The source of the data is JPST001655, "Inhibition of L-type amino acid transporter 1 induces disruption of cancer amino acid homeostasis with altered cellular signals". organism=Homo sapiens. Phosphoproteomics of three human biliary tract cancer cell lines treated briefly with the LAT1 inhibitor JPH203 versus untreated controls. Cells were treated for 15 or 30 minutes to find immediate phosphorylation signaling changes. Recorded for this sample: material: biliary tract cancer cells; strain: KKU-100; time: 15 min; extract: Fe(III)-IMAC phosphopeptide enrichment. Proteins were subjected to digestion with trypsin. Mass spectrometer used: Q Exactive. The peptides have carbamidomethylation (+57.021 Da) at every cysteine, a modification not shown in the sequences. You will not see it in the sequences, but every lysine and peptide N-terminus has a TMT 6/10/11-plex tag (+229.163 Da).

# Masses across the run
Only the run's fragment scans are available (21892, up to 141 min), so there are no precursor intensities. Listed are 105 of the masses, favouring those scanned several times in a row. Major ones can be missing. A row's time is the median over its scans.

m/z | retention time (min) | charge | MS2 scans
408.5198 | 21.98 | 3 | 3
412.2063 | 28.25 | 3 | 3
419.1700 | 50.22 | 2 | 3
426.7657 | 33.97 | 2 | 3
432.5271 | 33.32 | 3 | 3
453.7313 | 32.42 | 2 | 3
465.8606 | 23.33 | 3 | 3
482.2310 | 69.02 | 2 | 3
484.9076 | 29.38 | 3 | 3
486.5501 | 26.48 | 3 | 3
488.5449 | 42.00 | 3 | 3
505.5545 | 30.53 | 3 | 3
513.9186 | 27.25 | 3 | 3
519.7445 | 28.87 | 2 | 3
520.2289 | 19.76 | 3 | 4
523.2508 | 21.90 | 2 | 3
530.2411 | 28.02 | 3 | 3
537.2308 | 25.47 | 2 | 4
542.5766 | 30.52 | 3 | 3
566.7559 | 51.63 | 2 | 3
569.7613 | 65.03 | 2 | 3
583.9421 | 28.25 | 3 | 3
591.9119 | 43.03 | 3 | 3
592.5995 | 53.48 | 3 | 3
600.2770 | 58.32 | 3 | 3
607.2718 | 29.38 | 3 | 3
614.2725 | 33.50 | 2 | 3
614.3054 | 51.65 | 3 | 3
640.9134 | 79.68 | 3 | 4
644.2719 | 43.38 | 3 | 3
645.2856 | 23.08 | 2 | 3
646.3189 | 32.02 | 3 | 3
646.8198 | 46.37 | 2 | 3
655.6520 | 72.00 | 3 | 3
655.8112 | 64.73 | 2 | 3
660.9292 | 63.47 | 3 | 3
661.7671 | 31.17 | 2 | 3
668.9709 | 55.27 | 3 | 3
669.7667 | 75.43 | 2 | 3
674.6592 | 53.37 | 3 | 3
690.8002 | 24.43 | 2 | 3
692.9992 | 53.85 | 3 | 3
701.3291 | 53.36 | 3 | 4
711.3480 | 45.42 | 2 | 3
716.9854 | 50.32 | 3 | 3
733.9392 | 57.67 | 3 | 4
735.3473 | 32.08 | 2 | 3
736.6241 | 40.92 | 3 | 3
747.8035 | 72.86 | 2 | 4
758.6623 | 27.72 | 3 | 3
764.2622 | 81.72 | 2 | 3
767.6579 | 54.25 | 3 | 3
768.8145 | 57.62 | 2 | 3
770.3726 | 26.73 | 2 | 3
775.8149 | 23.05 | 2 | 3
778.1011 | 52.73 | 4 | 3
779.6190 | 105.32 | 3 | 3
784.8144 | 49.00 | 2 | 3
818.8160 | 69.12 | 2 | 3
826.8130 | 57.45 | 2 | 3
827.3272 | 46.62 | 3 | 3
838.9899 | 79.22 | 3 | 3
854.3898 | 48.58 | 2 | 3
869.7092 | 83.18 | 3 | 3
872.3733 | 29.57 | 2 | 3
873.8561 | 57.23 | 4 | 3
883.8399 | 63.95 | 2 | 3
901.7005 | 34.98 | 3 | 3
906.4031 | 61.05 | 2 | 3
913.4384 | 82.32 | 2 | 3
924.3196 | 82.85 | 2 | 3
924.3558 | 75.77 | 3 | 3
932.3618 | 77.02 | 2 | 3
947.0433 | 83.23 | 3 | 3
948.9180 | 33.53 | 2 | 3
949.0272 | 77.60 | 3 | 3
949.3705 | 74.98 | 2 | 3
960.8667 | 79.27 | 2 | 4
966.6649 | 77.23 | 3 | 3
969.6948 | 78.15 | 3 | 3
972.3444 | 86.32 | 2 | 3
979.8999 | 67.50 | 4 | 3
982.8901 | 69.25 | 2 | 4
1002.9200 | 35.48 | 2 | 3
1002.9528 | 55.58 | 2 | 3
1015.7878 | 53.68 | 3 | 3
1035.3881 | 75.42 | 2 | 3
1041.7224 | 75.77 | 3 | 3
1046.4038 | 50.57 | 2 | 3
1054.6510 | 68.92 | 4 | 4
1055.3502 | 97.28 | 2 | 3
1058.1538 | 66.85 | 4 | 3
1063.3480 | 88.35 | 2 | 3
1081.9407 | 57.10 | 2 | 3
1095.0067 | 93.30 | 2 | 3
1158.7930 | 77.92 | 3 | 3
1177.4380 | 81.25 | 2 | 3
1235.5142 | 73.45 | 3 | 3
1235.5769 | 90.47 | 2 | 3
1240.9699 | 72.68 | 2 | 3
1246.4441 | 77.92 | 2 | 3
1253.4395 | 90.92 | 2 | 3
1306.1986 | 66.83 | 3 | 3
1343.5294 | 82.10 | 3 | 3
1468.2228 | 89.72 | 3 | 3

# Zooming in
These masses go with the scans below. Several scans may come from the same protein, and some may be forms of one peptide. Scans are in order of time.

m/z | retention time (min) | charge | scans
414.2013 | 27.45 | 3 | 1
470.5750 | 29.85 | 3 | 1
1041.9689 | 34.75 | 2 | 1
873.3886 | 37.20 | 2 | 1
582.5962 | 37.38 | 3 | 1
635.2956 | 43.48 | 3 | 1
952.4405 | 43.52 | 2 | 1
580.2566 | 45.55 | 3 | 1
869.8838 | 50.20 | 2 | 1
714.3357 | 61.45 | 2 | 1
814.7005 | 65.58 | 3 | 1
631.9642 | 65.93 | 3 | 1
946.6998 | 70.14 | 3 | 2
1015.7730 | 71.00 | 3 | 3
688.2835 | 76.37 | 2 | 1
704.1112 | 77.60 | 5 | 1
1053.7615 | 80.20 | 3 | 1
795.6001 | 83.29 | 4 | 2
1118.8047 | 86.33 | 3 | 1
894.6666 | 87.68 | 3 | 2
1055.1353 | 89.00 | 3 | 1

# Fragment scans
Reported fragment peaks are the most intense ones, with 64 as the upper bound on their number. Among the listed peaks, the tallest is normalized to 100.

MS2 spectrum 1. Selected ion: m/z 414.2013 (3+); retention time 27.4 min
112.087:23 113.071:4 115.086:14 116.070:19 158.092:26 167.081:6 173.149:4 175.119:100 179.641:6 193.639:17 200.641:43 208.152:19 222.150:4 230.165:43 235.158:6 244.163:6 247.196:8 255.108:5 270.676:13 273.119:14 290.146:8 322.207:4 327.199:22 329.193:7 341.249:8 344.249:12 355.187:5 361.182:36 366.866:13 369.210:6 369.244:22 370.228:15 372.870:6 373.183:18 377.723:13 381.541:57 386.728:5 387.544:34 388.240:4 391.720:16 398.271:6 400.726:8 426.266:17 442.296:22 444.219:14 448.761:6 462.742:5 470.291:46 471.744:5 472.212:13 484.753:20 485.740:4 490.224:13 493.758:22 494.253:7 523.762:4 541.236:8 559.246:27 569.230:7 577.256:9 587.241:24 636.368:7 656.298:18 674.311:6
Peak annotations:
mz,ion
112.087,imm R-NH3
158.092,y1-NH3
175.119,y1
193.639,b1++
235.158,b2-H2O++
244.163,b2++
273.119,y2-NH3
290.146,y2
327.199,b4-H3PO4++
361.182,y3
381.541,parent-H3PO4+++
391.720,b5-H3PO4++
470.291,b2-NH3
472.212,y4-H2O
484.753,b7-H3PO4++
490.224,y4
559.246,y5-H3PO4
656.298,y6-H3PO4
Rank 1: RTPS[+79.9663]EADR
Estimated probability: 60%
Alternatives: RT[+79.9663]PSEADR (40%)
Same sequence; the site is what is uncertain.
Source protein: Protein numb homolog (NUMB, P49757)

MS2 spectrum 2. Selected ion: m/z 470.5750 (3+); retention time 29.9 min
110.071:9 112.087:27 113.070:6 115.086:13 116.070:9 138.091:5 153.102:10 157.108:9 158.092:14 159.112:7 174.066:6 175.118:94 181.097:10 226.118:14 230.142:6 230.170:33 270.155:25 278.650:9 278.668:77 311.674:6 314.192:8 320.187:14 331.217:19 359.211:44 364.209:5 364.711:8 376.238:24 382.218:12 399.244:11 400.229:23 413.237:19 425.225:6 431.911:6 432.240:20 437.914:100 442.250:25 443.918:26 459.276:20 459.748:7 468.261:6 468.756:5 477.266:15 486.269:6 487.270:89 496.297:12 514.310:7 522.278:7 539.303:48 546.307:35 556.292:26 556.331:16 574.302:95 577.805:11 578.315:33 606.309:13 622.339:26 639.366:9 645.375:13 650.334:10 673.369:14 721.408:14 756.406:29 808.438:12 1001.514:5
Peak annotations:
mz,ion
112.087,imm R-NH3
157.108,y1-H2O
158.092,y1-NH3
175.118,y1
230.170,whole tag
331.217,b1
437.914,parent-H3PO4+++
442.250,b2-NH3
459.276,b2
539.303,b3-NH3
556.331,b3
756.406,y6-H3PO4
Rank 1: TQPVRNT[+79.9663]ER
Estimated probability: 40%
Alternatives: other (60%)
Source protein: Tyrosine-protein kinase Lyn (LYN, P07948), if the peptide is right

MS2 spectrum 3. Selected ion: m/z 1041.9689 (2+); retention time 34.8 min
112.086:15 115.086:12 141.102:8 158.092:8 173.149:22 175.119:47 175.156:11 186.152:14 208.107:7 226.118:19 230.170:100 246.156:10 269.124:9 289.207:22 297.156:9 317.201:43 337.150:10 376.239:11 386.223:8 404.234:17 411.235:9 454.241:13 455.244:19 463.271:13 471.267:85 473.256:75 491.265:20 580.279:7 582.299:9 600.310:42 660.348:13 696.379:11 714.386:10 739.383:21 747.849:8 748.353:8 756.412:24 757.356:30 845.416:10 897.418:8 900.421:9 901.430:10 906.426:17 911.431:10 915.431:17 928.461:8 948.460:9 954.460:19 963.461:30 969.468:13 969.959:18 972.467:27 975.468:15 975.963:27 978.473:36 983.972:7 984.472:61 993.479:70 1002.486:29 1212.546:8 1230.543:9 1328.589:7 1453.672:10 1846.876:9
Peak annotations:
mz,ion
112.086,imm R-NH3
158.092,y1-NH3
175.119,y1
226.118,int. PAG
230.170,whole tag
246.156,y2
289.207,a1
297.156,int. PQA
317.201,b1
376.239,a2
386.223,b2-H2O
404.234,b2
454.241,y4-NH3
463.271,a3
471.267,y4
473.256,b3-H2O
491.265,b3
582.299,y5-H2O
600.310,y5
739.383,y6-NH3
747.849,y14-H3PO4++
748.353,y14-H3PO4++ isotope
756.412,y6
845.416,b7
911.431,y8-NH3
928.461,y8
Rank 1: SSSPAGET[+79.9663]EGDREPQAR
Estimated probability: 99%
Alternatives: n/a
Source protein: Death-inducer obliterator 1 (DIDO1, Q9BTC0)

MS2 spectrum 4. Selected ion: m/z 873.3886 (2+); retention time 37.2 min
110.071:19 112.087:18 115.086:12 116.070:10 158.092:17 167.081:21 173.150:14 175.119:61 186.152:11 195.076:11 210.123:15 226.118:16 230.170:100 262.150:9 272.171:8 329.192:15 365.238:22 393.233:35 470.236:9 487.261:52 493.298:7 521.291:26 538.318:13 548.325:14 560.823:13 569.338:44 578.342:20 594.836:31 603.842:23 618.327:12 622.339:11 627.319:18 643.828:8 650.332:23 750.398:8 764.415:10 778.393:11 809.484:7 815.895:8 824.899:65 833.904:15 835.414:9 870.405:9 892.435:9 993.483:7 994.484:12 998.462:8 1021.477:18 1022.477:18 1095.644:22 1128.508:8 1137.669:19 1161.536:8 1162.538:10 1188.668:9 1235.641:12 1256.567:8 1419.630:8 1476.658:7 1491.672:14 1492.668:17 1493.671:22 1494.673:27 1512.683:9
Peak annotations:
mz,ion
112.087,imm R-NH3
158.092,y1-NH3
175.119,y1
230.170,whole tag
262.150,y2
365.238,a1
393.233,b1
470.236,y4-NH3
487.261,y4
493.298,a2
521.291,b2
622.339,a3
627.319,y6-H3PO4
650.332,b3
750.398,a4
778.393,b4
835.414,b5
870.405,y9-H3PO4
892.435,b6
993.483,a7
998.462,y10-H3PO4
1021.477,b7
1022.477,b7 isotope
1161.536,b9-H3PO4
1162.538,b9-H3PO4 isotope
Rank 1: YQEQGGEAS[+79.9663]PQSR
Estimated probability: 99%
Alternatives: n/a
Source protein: a variant or close relative of Drebrin-like protein (DBNL, Q9UJU6)

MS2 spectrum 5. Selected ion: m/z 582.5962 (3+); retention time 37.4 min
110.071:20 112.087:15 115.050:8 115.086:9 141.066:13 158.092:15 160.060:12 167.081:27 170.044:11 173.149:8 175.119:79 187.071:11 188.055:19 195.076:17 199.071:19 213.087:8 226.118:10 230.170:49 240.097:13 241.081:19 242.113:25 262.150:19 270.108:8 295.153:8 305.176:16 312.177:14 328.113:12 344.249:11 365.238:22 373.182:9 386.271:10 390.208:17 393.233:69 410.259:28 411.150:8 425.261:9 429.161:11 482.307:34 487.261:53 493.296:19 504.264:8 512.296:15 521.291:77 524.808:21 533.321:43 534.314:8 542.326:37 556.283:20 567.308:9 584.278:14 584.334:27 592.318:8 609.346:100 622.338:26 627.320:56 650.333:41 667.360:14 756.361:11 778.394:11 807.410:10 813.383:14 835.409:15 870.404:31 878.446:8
The same neutral mass as scan 4, at another charge and at about the same time. The peaks in common include scan 4's b1, b2, b3, b4, b5, y1, y2 and y4.
Peak annotations:
mz,ion
112.087,imm R-NH3
115.050,int. GG
158.092,y1-NH3
175.119,y1
187.071,int. GE
226.118,int. PQ
230.170,whole tag
262.150,y2
365.238,a1
373.182,y3-NH3
390.208,y3
393.233,b1
487.261,y4
493.296,a2
504.264,b2-NH3
521.291,b2
556.283,y5-H3PO4
622.338,a3
627.320,y6-H3PO4
650.333,b3
756.361,y7-H3PO4
778.394,b4
813.383,y8-H3PO4
835.409,b5
870.404,y9-H3PO4
Rank 1: YQEQGGEAS[+79.9663]PQSR
Estimated probability: 99%
Alternatives: n/a
Source protein: a variant or close relative of Drebrin-like protein (DBNL, Q9UJU6)

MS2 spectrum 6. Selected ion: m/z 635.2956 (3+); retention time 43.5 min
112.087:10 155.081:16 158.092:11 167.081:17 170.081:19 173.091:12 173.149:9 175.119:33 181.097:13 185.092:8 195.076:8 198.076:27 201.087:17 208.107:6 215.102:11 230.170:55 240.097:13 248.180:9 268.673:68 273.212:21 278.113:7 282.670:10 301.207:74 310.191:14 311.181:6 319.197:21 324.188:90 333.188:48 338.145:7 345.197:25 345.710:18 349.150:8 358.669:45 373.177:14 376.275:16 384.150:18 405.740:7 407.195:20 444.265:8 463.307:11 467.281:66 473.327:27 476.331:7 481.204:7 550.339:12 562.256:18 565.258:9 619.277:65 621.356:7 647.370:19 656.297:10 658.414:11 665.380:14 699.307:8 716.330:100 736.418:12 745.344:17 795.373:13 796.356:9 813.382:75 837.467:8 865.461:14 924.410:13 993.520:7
Peak annotations:
mz,ion
112.087,imm R-NH3
155.081,int. PG
158.092,y1-NH3
173.091,int. TA
175.119,y1
201.087,int. AE
230.170,whole tag
273.212,a1
301.207,b1
333.188,y3
358.669,y8++
384.150,int. PGGGD
407.195,y9++
467.281,b3-H3PO4
481.204,int. PPGGGD
562.256,y6
565.258,b3
619.277,y7
665.380,b5-H3PO4
699.307,y8-NH3
716.330,y8
736.418,b6-H3PO4
745.344,b5-H2O
795.373,y9-H2O
796.356,y9-NH3
813.382,y9
865.461,b7-H3PO4
924.410,y10-NH3
993.520,b8-H3PO4
Rank 1: APS[+79.9663]PTAEQPPGGGDSAR
Estimated probability: 99%
Alternatives: n/a
Source protein: NGFI-A-binding protein 2 (NAB2, Q15742)

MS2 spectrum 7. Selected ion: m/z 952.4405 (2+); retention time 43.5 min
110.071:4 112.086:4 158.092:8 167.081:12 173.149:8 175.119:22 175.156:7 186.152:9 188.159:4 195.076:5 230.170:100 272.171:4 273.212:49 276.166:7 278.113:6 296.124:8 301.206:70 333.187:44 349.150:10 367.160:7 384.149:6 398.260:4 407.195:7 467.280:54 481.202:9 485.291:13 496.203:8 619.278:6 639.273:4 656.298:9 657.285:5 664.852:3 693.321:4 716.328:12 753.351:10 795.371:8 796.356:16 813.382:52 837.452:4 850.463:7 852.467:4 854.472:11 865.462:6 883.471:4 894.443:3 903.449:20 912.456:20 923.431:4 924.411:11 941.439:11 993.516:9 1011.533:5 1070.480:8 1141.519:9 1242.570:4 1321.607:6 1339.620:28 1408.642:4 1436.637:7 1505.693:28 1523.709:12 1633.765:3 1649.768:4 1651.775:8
The same neutral mass as scan 6, in a different charge state and at about the same time. Shared peaks include that scan's b1, y1, y3, y7, y8, y9 and y9++.
Peak annotations:
mz,ion
112.086,imm R-NH3
158.092,y1-NH3
175.119,y1
230.170,whole tag
273.212,a1
301.206,b1
333.187,y3
384.149,int. PGGGD
398.260,b2
407.195,y9++
467.280,b3-H3PO4
481.202,int. PPGGGD
619.278,y7
716.328,y8
753.351,y16-H3PO4++
795.371,y9-H2O
796.356,y9-NH3
813.382,y9
865.462,b7-H3PO4
903.449,parent-H3PO4++
923.431,y10-H2O
924.411,y10-NH3
941.439,y10
993.516,b8-H3PO4
1070.480,y11
1141.519,y12
1242.570,y13
1321.607,y14-H2O
1339.620,y14
1408.642,y15-H3PO4
1505.693,y16-H3PO4
Rank 1: APS[+79.9663]PTAEQPPGGGDSAR
Estimated probability: 98%
Alternatives: n/a
Source protein: NGFI-A-binding protein 2 (NAB2, Q15742)

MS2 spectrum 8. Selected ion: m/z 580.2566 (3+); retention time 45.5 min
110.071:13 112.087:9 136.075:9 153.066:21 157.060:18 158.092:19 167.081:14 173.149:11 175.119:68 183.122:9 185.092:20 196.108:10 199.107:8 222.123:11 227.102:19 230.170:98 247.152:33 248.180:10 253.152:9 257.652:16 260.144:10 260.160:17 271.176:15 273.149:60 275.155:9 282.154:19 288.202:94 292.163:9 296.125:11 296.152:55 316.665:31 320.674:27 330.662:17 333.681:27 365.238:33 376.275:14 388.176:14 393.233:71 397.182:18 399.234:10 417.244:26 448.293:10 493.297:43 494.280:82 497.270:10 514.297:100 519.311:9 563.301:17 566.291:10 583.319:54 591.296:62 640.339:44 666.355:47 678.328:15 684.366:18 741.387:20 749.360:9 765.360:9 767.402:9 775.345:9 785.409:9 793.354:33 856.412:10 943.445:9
Peak annotations:
mz,ion
112.087,imm R-NH3
136.075,imm Y
158.092,y1-NH3
175.119,y1
230.170,whole tag
257.652,y4++
271.176,y2-NH3
288.202,y2
292.163,y5-H3PO4++
365.238,a1
393.233,b1
399.234,y3-H2O
417.244,y3
497.270,y4-NH3
514.297,y4
583.319,y5-H3PO4
684.366,y6-H3PO4
785.409,y7-H3PO4
Rank 1: YM[+15.9949]NSDTTS[+79.9663]PELR
Estimated probability: 98%
Alternatives: n/a
Source protein: Paired amphipathic helix protein Sin3a (SIN3A, Q96ST3)

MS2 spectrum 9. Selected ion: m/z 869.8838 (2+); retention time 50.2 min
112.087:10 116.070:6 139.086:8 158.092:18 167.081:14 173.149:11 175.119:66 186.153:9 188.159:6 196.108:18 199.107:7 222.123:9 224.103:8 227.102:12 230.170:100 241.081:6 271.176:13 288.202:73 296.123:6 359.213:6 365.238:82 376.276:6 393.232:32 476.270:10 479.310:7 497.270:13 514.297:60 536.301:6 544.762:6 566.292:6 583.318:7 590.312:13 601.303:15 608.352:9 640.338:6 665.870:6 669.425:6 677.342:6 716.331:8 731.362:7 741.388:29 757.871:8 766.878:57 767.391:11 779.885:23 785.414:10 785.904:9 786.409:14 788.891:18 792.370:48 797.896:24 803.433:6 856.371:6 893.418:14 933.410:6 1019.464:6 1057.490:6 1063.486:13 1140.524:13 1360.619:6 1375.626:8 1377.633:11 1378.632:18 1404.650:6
The same neutral mass as scan 8, at another charge, but 5 min later. Shared peaks include that scan's b1, y1, y2 and y4.
Peak annotations:
mz,ion
112.087,imm R-NH3
158.092,y1-NH3
175.119,y1
230.170,whole tag
271.176,y2-NH3
288.202,y2
365.238,a1
393.232,b1
476.270,b2-CH4SO
497.270,y4-NH3
514.297,y4
583.318,y5-H3PO4
590.312,b3-CH4SO
677.342,b4-CH4SO
785.414,y7-H3PO4
792.370,b5-CH4SO
856.371,b5
893.418,b6-CH4SO
Rank 1: YM[+15.9949]NSDTTS[+79.9663]PELR
Estimated probability: 85%
Alternatives: YM[+15.9949]NSDT[+79.9663]TSPELR (5%)
Same sequence; the site is what is uncertain.
Source protein: Paired amphipathic helix protein Sin3a (SIN3A, Q96ST3)

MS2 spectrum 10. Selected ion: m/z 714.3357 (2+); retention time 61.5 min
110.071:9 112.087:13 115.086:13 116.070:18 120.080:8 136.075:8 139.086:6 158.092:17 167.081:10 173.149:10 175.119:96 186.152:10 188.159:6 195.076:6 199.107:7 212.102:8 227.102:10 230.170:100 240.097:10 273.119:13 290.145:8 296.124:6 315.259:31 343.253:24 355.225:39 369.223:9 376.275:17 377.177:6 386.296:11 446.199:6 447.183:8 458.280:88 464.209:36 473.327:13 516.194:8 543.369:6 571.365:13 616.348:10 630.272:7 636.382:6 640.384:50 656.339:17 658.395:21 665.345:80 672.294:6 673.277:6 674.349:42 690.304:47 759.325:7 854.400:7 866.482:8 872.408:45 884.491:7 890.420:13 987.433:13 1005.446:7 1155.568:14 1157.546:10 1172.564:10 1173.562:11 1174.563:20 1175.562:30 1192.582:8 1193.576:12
Peak annotations:
mz,ion
112.087,imm R-NH3
158.092,y1-NH3
175.119,y1
199.107,int. PE-CO
227.102,int. PE
230.170,whole tag
273.119,y2-NH3
290.145,y2
315.259,a1
343.253,b1
377.177,y3
446.199,y4-H2O
447.183,y4-NH3
458.280,b2
464.209,y4
516.194,int. PESSD
543.369,a3
571.365,b3
640.384,b4-H3PO4
665.345,parent-H3PO4++
672.294,y6-H2O
673.277,y6-NH3
690.304,y6
759.325,y7-H3PO4
866.482,b6-H3PO4
872.408,y8-H3PO4
987.433,y9-H3PO4
1155.568,b9-H3PO4
Rank 1: IDLS[+79.9663]PESSDR
Estimated probability: 99%
Alternatives: n/a
Source protein: Zinc finger and BTB domain-containing protein 5 (ZBTB5, O15062)

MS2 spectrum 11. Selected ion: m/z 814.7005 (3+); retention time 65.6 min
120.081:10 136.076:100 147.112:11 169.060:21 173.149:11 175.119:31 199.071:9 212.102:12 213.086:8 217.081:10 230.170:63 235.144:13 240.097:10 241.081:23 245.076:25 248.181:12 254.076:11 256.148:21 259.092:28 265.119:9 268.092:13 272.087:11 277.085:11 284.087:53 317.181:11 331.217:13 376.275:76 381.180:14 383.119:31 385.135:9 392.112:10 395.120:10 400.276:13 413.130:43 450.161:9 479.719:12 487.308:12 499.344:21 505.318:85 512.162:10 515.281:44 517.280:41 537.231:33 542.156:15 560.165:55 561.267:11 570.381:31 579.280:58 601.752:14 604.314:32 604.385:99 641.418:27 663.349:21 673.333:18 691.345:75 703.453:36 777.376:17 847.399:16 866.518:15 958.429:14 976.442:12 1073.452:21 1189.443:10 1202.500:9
Peak annotations:
mz,ion
136.076,imm Y
230.170,whole tag
331.217,b1
376.275,y1
487.308,y2-H2O
505.318,y2
517.280,b3
604.314,b4
604.385,y3
663.349,a5
673.333,b5-H2O
691.345,b5
703.453,y4
847.399,b7-H3PO4
866.518,y5
976.442,b8-H3PO4
1189.443,b9
Rank 1: TADSSSS[+79.9663]EDEEEYVVEK
Estimated probability: 50%
Alternatives: TADSSS[+79.9663]SEDEEEYVVEK (45%)
Same sequence; the site is what is uncertain.
Source protein: Chromobox protein homolog 5 (CBX5, P45973)

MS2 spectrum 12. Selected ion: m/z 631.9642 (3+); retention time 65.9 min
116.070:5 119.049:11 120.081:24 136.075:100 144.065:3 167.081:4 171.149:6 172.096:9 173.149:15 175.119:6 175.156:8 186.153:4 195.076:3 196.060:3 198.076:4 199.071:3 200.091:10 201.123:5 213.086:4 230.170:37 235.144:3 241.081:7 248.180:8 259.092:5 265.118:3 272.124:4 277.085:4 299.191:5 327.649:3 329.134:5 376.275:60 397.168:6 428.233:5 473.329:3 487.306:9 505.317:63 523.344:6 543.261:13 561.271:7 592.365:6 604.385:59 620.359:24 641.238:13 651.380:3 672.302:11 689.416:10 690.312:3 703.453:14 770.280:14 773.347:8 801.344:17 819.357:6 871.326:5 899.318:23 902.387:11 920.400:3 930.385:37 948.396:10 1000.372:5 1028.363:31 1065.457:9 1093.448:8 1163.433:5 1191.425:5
Peak annotations:
mz,ion
136.075,imm Y
230.170,whole tag
241.081,int. EE-H2O
259.092,int. EE
376.275,y1
397.168,b1
428.233,b2-H3PO4
487.306,y2-H2O
505.317,y2
543.261,b3-H3PO4
604.385,y3
641.238,b3
672.302,b4-H3PO4
703.453,y4
770.280,b4
801.344,b5-H3PO4
871.326,a5
899.318,b5
930.385,b6-H3PO4
1000.372,a6
1028.363,b6
1093.448,b7-H3PO4
1163.433,a7
1191.425,b7
Rank 1: S[+79.9663]EDEEEYVVEK
Estimated probability: 99%
Alternatives: n/a
Source protein: Chromobox protein homolog 5 (CBX5, P45973)

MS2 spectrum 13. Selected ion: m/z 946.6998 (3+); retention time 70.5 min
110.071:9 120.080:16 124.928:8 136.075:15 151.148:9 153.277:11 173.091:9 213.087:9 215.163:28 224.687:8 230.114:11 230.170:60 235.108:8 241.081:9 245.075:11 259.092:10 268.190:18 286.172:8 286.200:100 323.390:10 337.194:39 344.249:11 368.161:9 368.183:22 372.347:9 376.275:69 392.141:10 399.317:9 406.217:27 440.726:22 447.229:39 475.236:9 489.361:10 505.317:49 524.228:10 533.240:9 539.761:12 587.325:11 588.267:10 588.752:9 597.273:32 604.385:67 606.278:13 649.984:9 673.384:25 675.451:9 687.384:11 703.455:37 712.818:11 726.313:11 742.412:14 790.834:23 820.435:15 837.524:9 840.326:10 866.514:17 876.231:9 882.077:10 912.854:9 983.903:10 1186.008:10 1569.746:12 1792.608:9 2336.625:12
Compared with scan 12, the neutral mass is about 944.21 Da heavier. Recurring here: scan 12's y1, y2, y3 and y4.
Peak annotations:
mz,ion
136.075,imm Y
230.170,whole tag
337.194,b4++
376.275,y1
505.317,y2
604.385,y3
673.384,b4
703.455,y4
866.514,y5
Rank 1: RTADS[+79.9663]S[+79.9663]S[+79.9663]S[+79.9663]EDEEEYVVEK
Estimated probability: 75%
Alternatives: other (25%)
Source protein: Chromobox protein homolog 5 (CBX5, P45973), if the peptide is right

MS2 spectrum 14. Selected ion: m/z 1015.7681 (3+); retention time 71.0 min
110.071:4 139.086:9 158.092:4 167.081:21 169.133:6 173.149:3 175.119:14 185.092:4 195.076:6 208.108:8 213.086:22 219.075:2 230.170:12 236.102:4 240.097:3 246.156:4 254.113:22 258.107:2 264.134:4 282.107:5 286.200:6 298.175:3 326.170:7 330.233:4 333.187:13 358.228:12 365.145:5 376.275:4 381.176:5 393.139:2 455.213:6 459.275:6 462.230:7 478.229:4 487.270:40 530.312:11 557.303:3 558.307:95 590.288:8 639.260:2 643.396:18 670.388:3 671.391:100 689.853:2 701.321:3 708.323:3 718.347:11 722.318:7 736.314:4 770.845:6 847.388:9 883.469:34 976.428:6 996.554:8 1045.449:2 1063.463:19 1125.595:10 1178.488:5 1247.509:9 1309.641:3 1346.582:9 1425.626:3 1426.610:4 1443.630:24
Peak annotations:
mz,ion
158.092,y1-NH3
175.119,y1
185.092,int. PD-CO
213.086,int. PD
230.170,whole tag
240.097,int. EQ-H2O
246.156,y2
258.107,int. EQ
326.170,int. IPD
330.233,a1
333.187,y3
358.228,b1
455.213,int. PDLE
459.275,a2
462.230,y4
487.270,b2
530.312,a3
558.307,b3
590.288,y5
643.396,a4
671.391,b4
701.321,y6-NH3
718.347,y6
722.318,y13-H3PO4++
770.845,y14-H3PO4++
847.388,y7
883.469,b6
976.428,y8
996.554,b7
1045.449,y9-H2O
1063.463,y9
1125.595,b8
1178.488,y10
1247.509,y11-H3PO4
1309.641,b10-H3PO4
1346.582,y12-H3PO4
1443.630,y13-H3PO4
Rank 1: QEAIPDLEDS[+79.9663]PPVS[+79.9663]DSEEQQESAR
Estimated probability: 99%
Alternatives: n/a
Source protein: Death-inducer obliterator 1 (DIDO1, Q9BTC0)

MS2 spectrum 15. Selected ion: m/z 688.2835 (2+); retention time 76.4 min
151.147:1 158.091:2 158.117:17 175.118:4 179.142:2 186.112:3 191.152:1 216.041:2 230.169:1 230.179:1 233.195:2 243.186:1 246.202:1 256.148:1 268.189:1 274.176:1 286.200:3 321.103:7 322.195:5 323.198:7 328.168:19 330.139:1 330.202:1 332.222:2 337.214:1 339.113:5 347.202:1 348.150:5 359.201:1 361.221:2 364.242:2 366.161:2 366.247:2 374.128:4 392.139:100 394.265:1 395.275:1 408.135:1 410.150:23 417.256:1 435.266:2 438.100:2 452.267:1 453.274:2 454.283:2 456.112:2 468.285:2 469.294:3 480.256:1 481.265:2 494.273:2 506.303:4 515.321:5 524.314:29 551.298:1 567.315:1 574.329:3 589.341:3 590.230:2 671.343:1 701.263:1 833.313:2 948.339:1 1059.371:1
Peak annotations: -
Rank 1: none found

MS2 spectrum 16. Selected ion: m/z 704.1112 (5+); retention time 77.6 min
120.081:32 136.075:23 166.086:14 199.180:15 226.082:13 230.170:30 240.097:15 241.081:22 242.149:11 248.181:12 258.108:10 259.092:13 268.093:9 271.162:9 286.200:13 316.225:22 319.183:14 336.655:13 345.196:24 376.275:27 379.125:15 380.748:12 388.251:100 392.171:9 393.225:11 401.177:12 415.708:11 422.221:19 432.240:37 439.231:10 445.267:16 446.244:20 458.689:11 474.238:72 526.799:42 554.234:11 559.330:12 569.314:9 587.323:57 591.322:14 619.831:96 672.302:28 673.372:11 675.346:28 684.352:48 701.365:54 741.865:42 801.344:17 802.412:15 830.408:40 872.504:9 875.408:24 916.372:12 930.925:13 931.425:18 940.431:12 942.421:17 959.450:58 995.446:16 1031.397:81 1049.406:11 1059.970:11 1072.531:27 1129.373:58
Peak annotations:
mz,ion
136.075,imm Y
230.170,whole tag
240.097,int. QE-H2O
241.081,int. EE-H2O
242.149,int. IQ
258.108,int. QE
259.092,int. EE
316.225,y3++
345.196,b1
376.275,y1
380.748,y4++
445.267,y5++
446.244,a2
474.238,b2
526.799,y6++
559.330,a3
569.314,b3-H2O
587.323,b3
591.322,y7++
619.831,y8++
673.372,a4
675.346,y9-H2O++
684.352,y9++
701.365,b4
741.865,y10++
802.412,a5
830.408,b5
872.504,y5-NH3
942.421,b6-NH3
959.450,b6
1072.531,b7
Rank 1: DELNEELIQEES[+79.9663]S[+79.9663]EDEGEYEEVRK
Estimated probability: 99%
Alternatives: n/a
Source protein: Ribosome quality control complex subunit NEMF (NEMF, O60524)

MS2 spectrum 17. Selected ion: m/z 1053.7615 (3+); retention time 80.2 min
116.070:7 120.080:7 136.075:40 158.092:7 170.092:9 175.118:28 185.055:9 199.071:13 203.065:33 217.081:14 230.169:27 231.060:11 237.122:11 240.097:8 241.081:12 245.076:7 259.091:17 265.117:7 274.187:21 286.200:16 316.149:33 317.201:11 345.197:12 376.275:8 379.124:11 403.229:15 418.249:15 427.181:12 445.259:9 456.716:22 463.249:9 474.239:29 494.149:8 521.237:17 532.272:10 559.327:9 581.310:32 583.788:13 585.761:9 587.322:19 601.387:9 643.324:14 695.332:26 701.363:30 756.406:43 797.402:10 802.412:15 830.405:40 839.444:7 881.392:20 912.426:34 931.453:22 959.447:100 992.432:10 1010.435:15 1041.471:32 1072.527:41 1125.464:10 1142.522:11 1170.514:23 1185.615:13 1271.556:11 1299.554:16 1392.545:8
Relative to scan 16, the neutral mass is about 357.26 Da lighter. Shared peaks include scan 16's b1, b2, b3, b4, b5, b6 and b7.
Peak annotations:
mz,ion
136.075,imm Y
158.092,y1-NH3
175.118,y1
217.081,int. ED-CO
230.169,whole tag
241.081,int. EE-H2O
245.076,int. ED
259.091,int. EE
274.187,y2
317.201,a1
345.197,b1
403.229,y3
474.239,b2
532.272,y4
559.327,a3
587.322,b3
695.332,y5
701.363,b4
802.412,a5
830.405,b5
881.392,y7
931.453,a6
959.447,b6
992.432,y8-H2O
1010.435,y8
1072.527,b7
1125.464,y9
1185.615,b8
Rank 1: DELNEELIQEES[+79.9663]S[+79.9663]EDEGEYEEVR
Estimated probability: 99%
Alternatives: n/a
Source protein: Ribosome quality control complex subunit NEMF (NEMF, O60524)

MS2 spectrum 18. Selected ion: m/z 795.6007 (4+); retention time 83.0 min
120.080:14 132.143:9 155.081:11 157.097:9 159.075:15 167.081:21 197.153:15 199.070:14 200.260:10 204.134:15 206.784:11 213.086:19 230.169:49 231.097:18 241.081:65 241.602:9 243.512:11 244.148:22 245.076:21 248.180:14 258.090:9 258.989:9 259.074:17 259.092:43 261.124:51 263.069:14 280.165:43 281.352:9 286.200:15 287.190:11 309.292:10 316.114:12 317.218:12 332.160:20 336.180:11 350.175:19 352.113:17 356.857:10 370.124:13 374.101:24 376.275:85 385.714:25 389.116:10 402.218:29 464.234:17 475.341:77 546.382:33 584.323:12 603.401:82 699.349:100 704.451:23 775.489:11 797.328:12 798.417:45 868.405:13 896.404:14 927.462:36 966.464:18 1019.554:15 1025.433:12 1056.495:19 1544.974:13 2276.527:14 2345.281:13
Peak annotations:
mz,ion
159.075,int. TG
230.169,whole tag
231.097,int. EE-CO
241.081,int. EE-H2O
245.076,int. DE
259.092,int. EE
263.069,int. M[+15.9949]D
287.190,b1
316.114,int. DEA
376.275,y1
402.218,b2
475.341,y2
546.382,y3
584.323,b4-H3PO4
603.401,y4
699.349,b5-H3PO4
704.451,y5
775.489,y6
797.328,b5
798.417,b6-H3PO4
868.405,a6
896.404,b6
927.462,b7-H3PO4
1019.554,y8
1025.433,b7
1056.495,b8-H3PO4
Rank 1: GDLS[+79.9663]DVEEEEEEEM[+15.9949]DVDEATGAVK
Estimated probability: 99%
Alternatives: n/a
Source protein: Paired amphipathic helix protein Sin3a (SIN3A, Q96ST3)

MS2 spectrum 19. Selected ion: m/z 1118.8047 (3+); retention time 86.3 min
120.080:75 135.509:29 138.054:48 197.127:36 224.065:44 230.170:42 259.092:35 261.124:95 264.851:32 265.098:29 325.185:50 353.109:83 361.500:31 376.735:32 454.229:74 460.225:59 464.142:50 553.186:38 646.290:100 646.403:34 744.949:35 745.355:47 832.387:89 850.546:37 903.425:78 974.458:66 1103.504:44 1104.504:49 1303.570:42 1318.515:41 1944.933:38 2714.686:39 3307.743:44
Peak annotations: -
Rank 1: no confident match

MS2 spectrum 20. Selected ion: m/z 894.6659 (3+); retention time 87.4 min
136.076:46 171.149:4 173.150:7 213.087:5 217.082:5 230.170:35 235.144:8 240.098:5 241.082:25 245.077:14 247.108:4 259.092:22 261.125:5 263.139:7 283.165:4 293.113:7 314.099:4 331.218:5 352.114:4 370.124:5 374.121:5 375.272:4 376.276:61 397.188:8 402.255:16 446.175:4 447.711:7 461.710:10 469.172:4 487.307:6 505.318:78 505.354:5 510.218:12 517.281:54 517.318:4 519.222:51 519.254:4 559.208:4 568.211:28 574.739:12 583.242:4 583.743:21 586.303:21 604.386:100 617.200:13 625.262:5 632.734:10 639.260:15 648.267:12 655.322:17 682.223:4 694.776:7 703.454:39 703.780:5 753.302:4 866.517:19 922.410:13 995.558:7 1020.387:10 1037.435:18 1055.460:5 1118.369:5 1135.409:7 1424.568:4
Relative to scan 12, the neutral mass is about 788.11 Da heavier. The peaks in common include that scan's y1, y2, y3 and y4.
Peak annotations:
mz,ion
136.076,imm Y
217.082,int. ED-CO
230.170,whole tag
235.144,int. YV-CO
241.082,int. EE-H2O
245.077,int. ED
259.092,int. EE
263.139,int. YV
293.113,int. EY
331.218,b1
374.121,int. EDE
376.276,y1
402.255,b2
487.307,y2-H2O
505.318,y2
517.281,b3
586.303,b4-H3PO4
604.386,y3
703.454,y4
753.302,b5-H3PO4
866.517,y5
995.558,y6
Rank 1: TADS[+79.9663]S[+79.9663]S[+79.9663]S[+79.9663]EDEEEYVVEK
Estimated probability: 98%
Alternatives: n/a
Source protein: Chromobox protein homolog 5 (CBX5, P45973)

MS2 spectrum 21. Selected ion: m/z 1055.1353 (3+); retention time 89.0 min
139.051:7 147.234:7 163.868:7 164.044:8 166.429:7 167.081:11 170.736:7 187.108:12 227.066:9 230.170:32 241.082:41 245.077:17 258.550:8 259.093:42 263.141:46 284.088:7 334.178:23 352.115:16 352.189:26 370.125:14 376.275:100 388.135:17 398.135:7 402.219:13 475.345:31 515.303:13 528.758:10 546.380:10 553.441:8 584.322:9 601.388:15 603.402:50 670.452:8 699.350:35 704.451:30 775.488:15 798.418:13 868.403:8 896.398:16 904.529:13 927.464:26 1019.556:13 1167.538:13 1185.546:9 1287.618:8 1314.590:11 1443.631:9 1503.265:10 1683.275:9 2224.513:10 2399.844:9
Compared with scan 18, the neutral mass is about 15.99 Da lighter. The peaks in common include that scan's b6, y1, y2, y3, y4, y5, y6 and y8.
Peak annotations:
mz,ion
227.066,int. DE-H2O
230.170,whole tag
241.082,int. EE-H2O
245.077,int. DE
259.093,int. EE
370.125,int. EEE-H2O
376.275,y1
388.135,int. EEE
402.219,b2
475.345,y2
515.303,b3
546.380,y3
584.322,b4-H3PO4
603.402,y4
699.350,b5-H3PO4
704.451,y5
775.488,y6
798.418,b6-H3PO4
868.403,a6
896.398,b6
904.529,y7
927.464,b7-H3PO4
1019.556,y8
1185.546,b9-H3PO4
1314.590,b10-H3PO4
1443.631,b11-H3PO4
Rank 1: GDLS[+79.9663]DVEEEEEEEMDVDEATGAVK
Estimated probability: 99%
Alternatives: n/a
Source protein: Paired amphipathic helix protein Sin3a (SIN3A, Q96ST3)

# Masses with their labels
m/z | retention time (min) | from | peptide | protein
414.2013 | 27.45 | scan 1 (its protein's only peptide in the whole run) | RTPS[+79.9663]EADR (site uncertain) | NUMB (rests on one peptide)
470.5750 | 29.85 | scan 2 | TQPVRNT[+79.9663]ER (only a guess) | LYN, if the peptide is right
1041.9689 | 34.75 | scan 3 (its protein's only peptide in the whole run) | SSSPAGET[+79.9663]EGDREPQAR | DIDO1 (rests on one peptide)
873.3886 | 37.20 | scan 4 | YQEQGGEAS[+79.9663]PQSR | a variant or close relative of DBNL
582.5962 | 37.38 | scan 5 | YQEQGGEAS[+79.9663]PQSR | a variant or close relative of DBNL
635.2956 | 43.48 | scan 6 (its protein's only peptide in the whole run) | APS[+79.9663]PTAEQPPGGGDSAR | NAB2 (rests on one peptide)
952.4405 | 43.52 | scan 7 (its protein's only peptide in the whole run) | APS[+79.9663]PTAEQPPGGGDSAR | NAB2 (rests on one peptide)
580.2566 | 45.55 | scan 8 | YM[+15.9949]NSDTTS[+79.9663]PELR | SIN3A
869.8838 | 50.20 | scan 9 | YM[+15.9949]NSDTTS[+79.9663]PELR (site uncertain) | SIN3A
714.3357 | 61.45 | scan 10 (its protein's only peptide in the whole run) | IDLS[+79.9663]PESSDR | ZBTB5 (rests on one peptide)
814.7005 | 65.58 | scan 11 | TADSSSS[+79.9663]EDEEEYVVEK (site uncertain) | CBX5
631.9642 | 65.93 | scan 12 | S[+79.9663]EDEEEYVVEK | CBX5
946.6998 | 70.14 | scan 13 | RTADS[+79.9663]S[+79.9663]S[+79.9663]S[+79.9663]EDEEEYVVEK (uncertain) | CBX5, if the peptide is right
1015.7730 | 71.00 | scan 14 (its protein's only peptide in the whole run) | QEAIPDLEDS[+79.9663]PPVS[+79.9663]DSEEQQESAR | DIDO1 (rests on one peptide)
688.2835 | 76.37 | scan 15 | unassigned | -
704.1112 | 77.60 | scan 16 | DELNEELIQEES[+79.9663]S[+79.9663]EDEGEYEEVRK | NEMF
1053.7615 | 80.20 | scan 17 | DELNEELIQEES[+79.9663]S[+79.9663]EDEGEYEEVR | NEMF
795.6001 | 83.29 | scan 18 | GDLS[+79.9663]DVEEEEEEEM[+15.9949]DVDEATGAVK | SIN3A
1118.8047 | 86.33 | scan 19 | unassigned | -
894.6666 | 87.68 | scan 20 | TADS[+79.9663]S[+79.9663]S[+79.9663]S[+79.9663]EDEEEYVVEK | CBX5
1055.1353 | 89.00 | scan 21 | GDLS[+79.9663]DVEEEEEEEMDVDEATGAVK | SIN3A

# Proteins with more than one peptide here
- Scans 3 and 14: 2 peptides of Death-inducer obliterator 1 (DIDO1, Q9BTC0). These scans cover residues 796-819 and 1712-1728 of its 2240 residues.
- Scans 8, 9, 18 and 21: 2 peptides of Paired amphipathic helix protein Sin3a (SIN3A, Q96ST3). These scans cover residues 829-852 and 1105-1116 of its 1273 residues.
- Scans 11, 12 and 20: 2 peptides of Chromobox protein homolog 5 (CBX5, P45973). These scans cover residues 8-24 of its 191 residues. Scan 13 may belong here too.
- Scans 16 and 17: 2 peptides of Ribosome quality control complex subunit NEMF (NEMF, O60524). These scans cover residues 736-759 of its 1076 residues.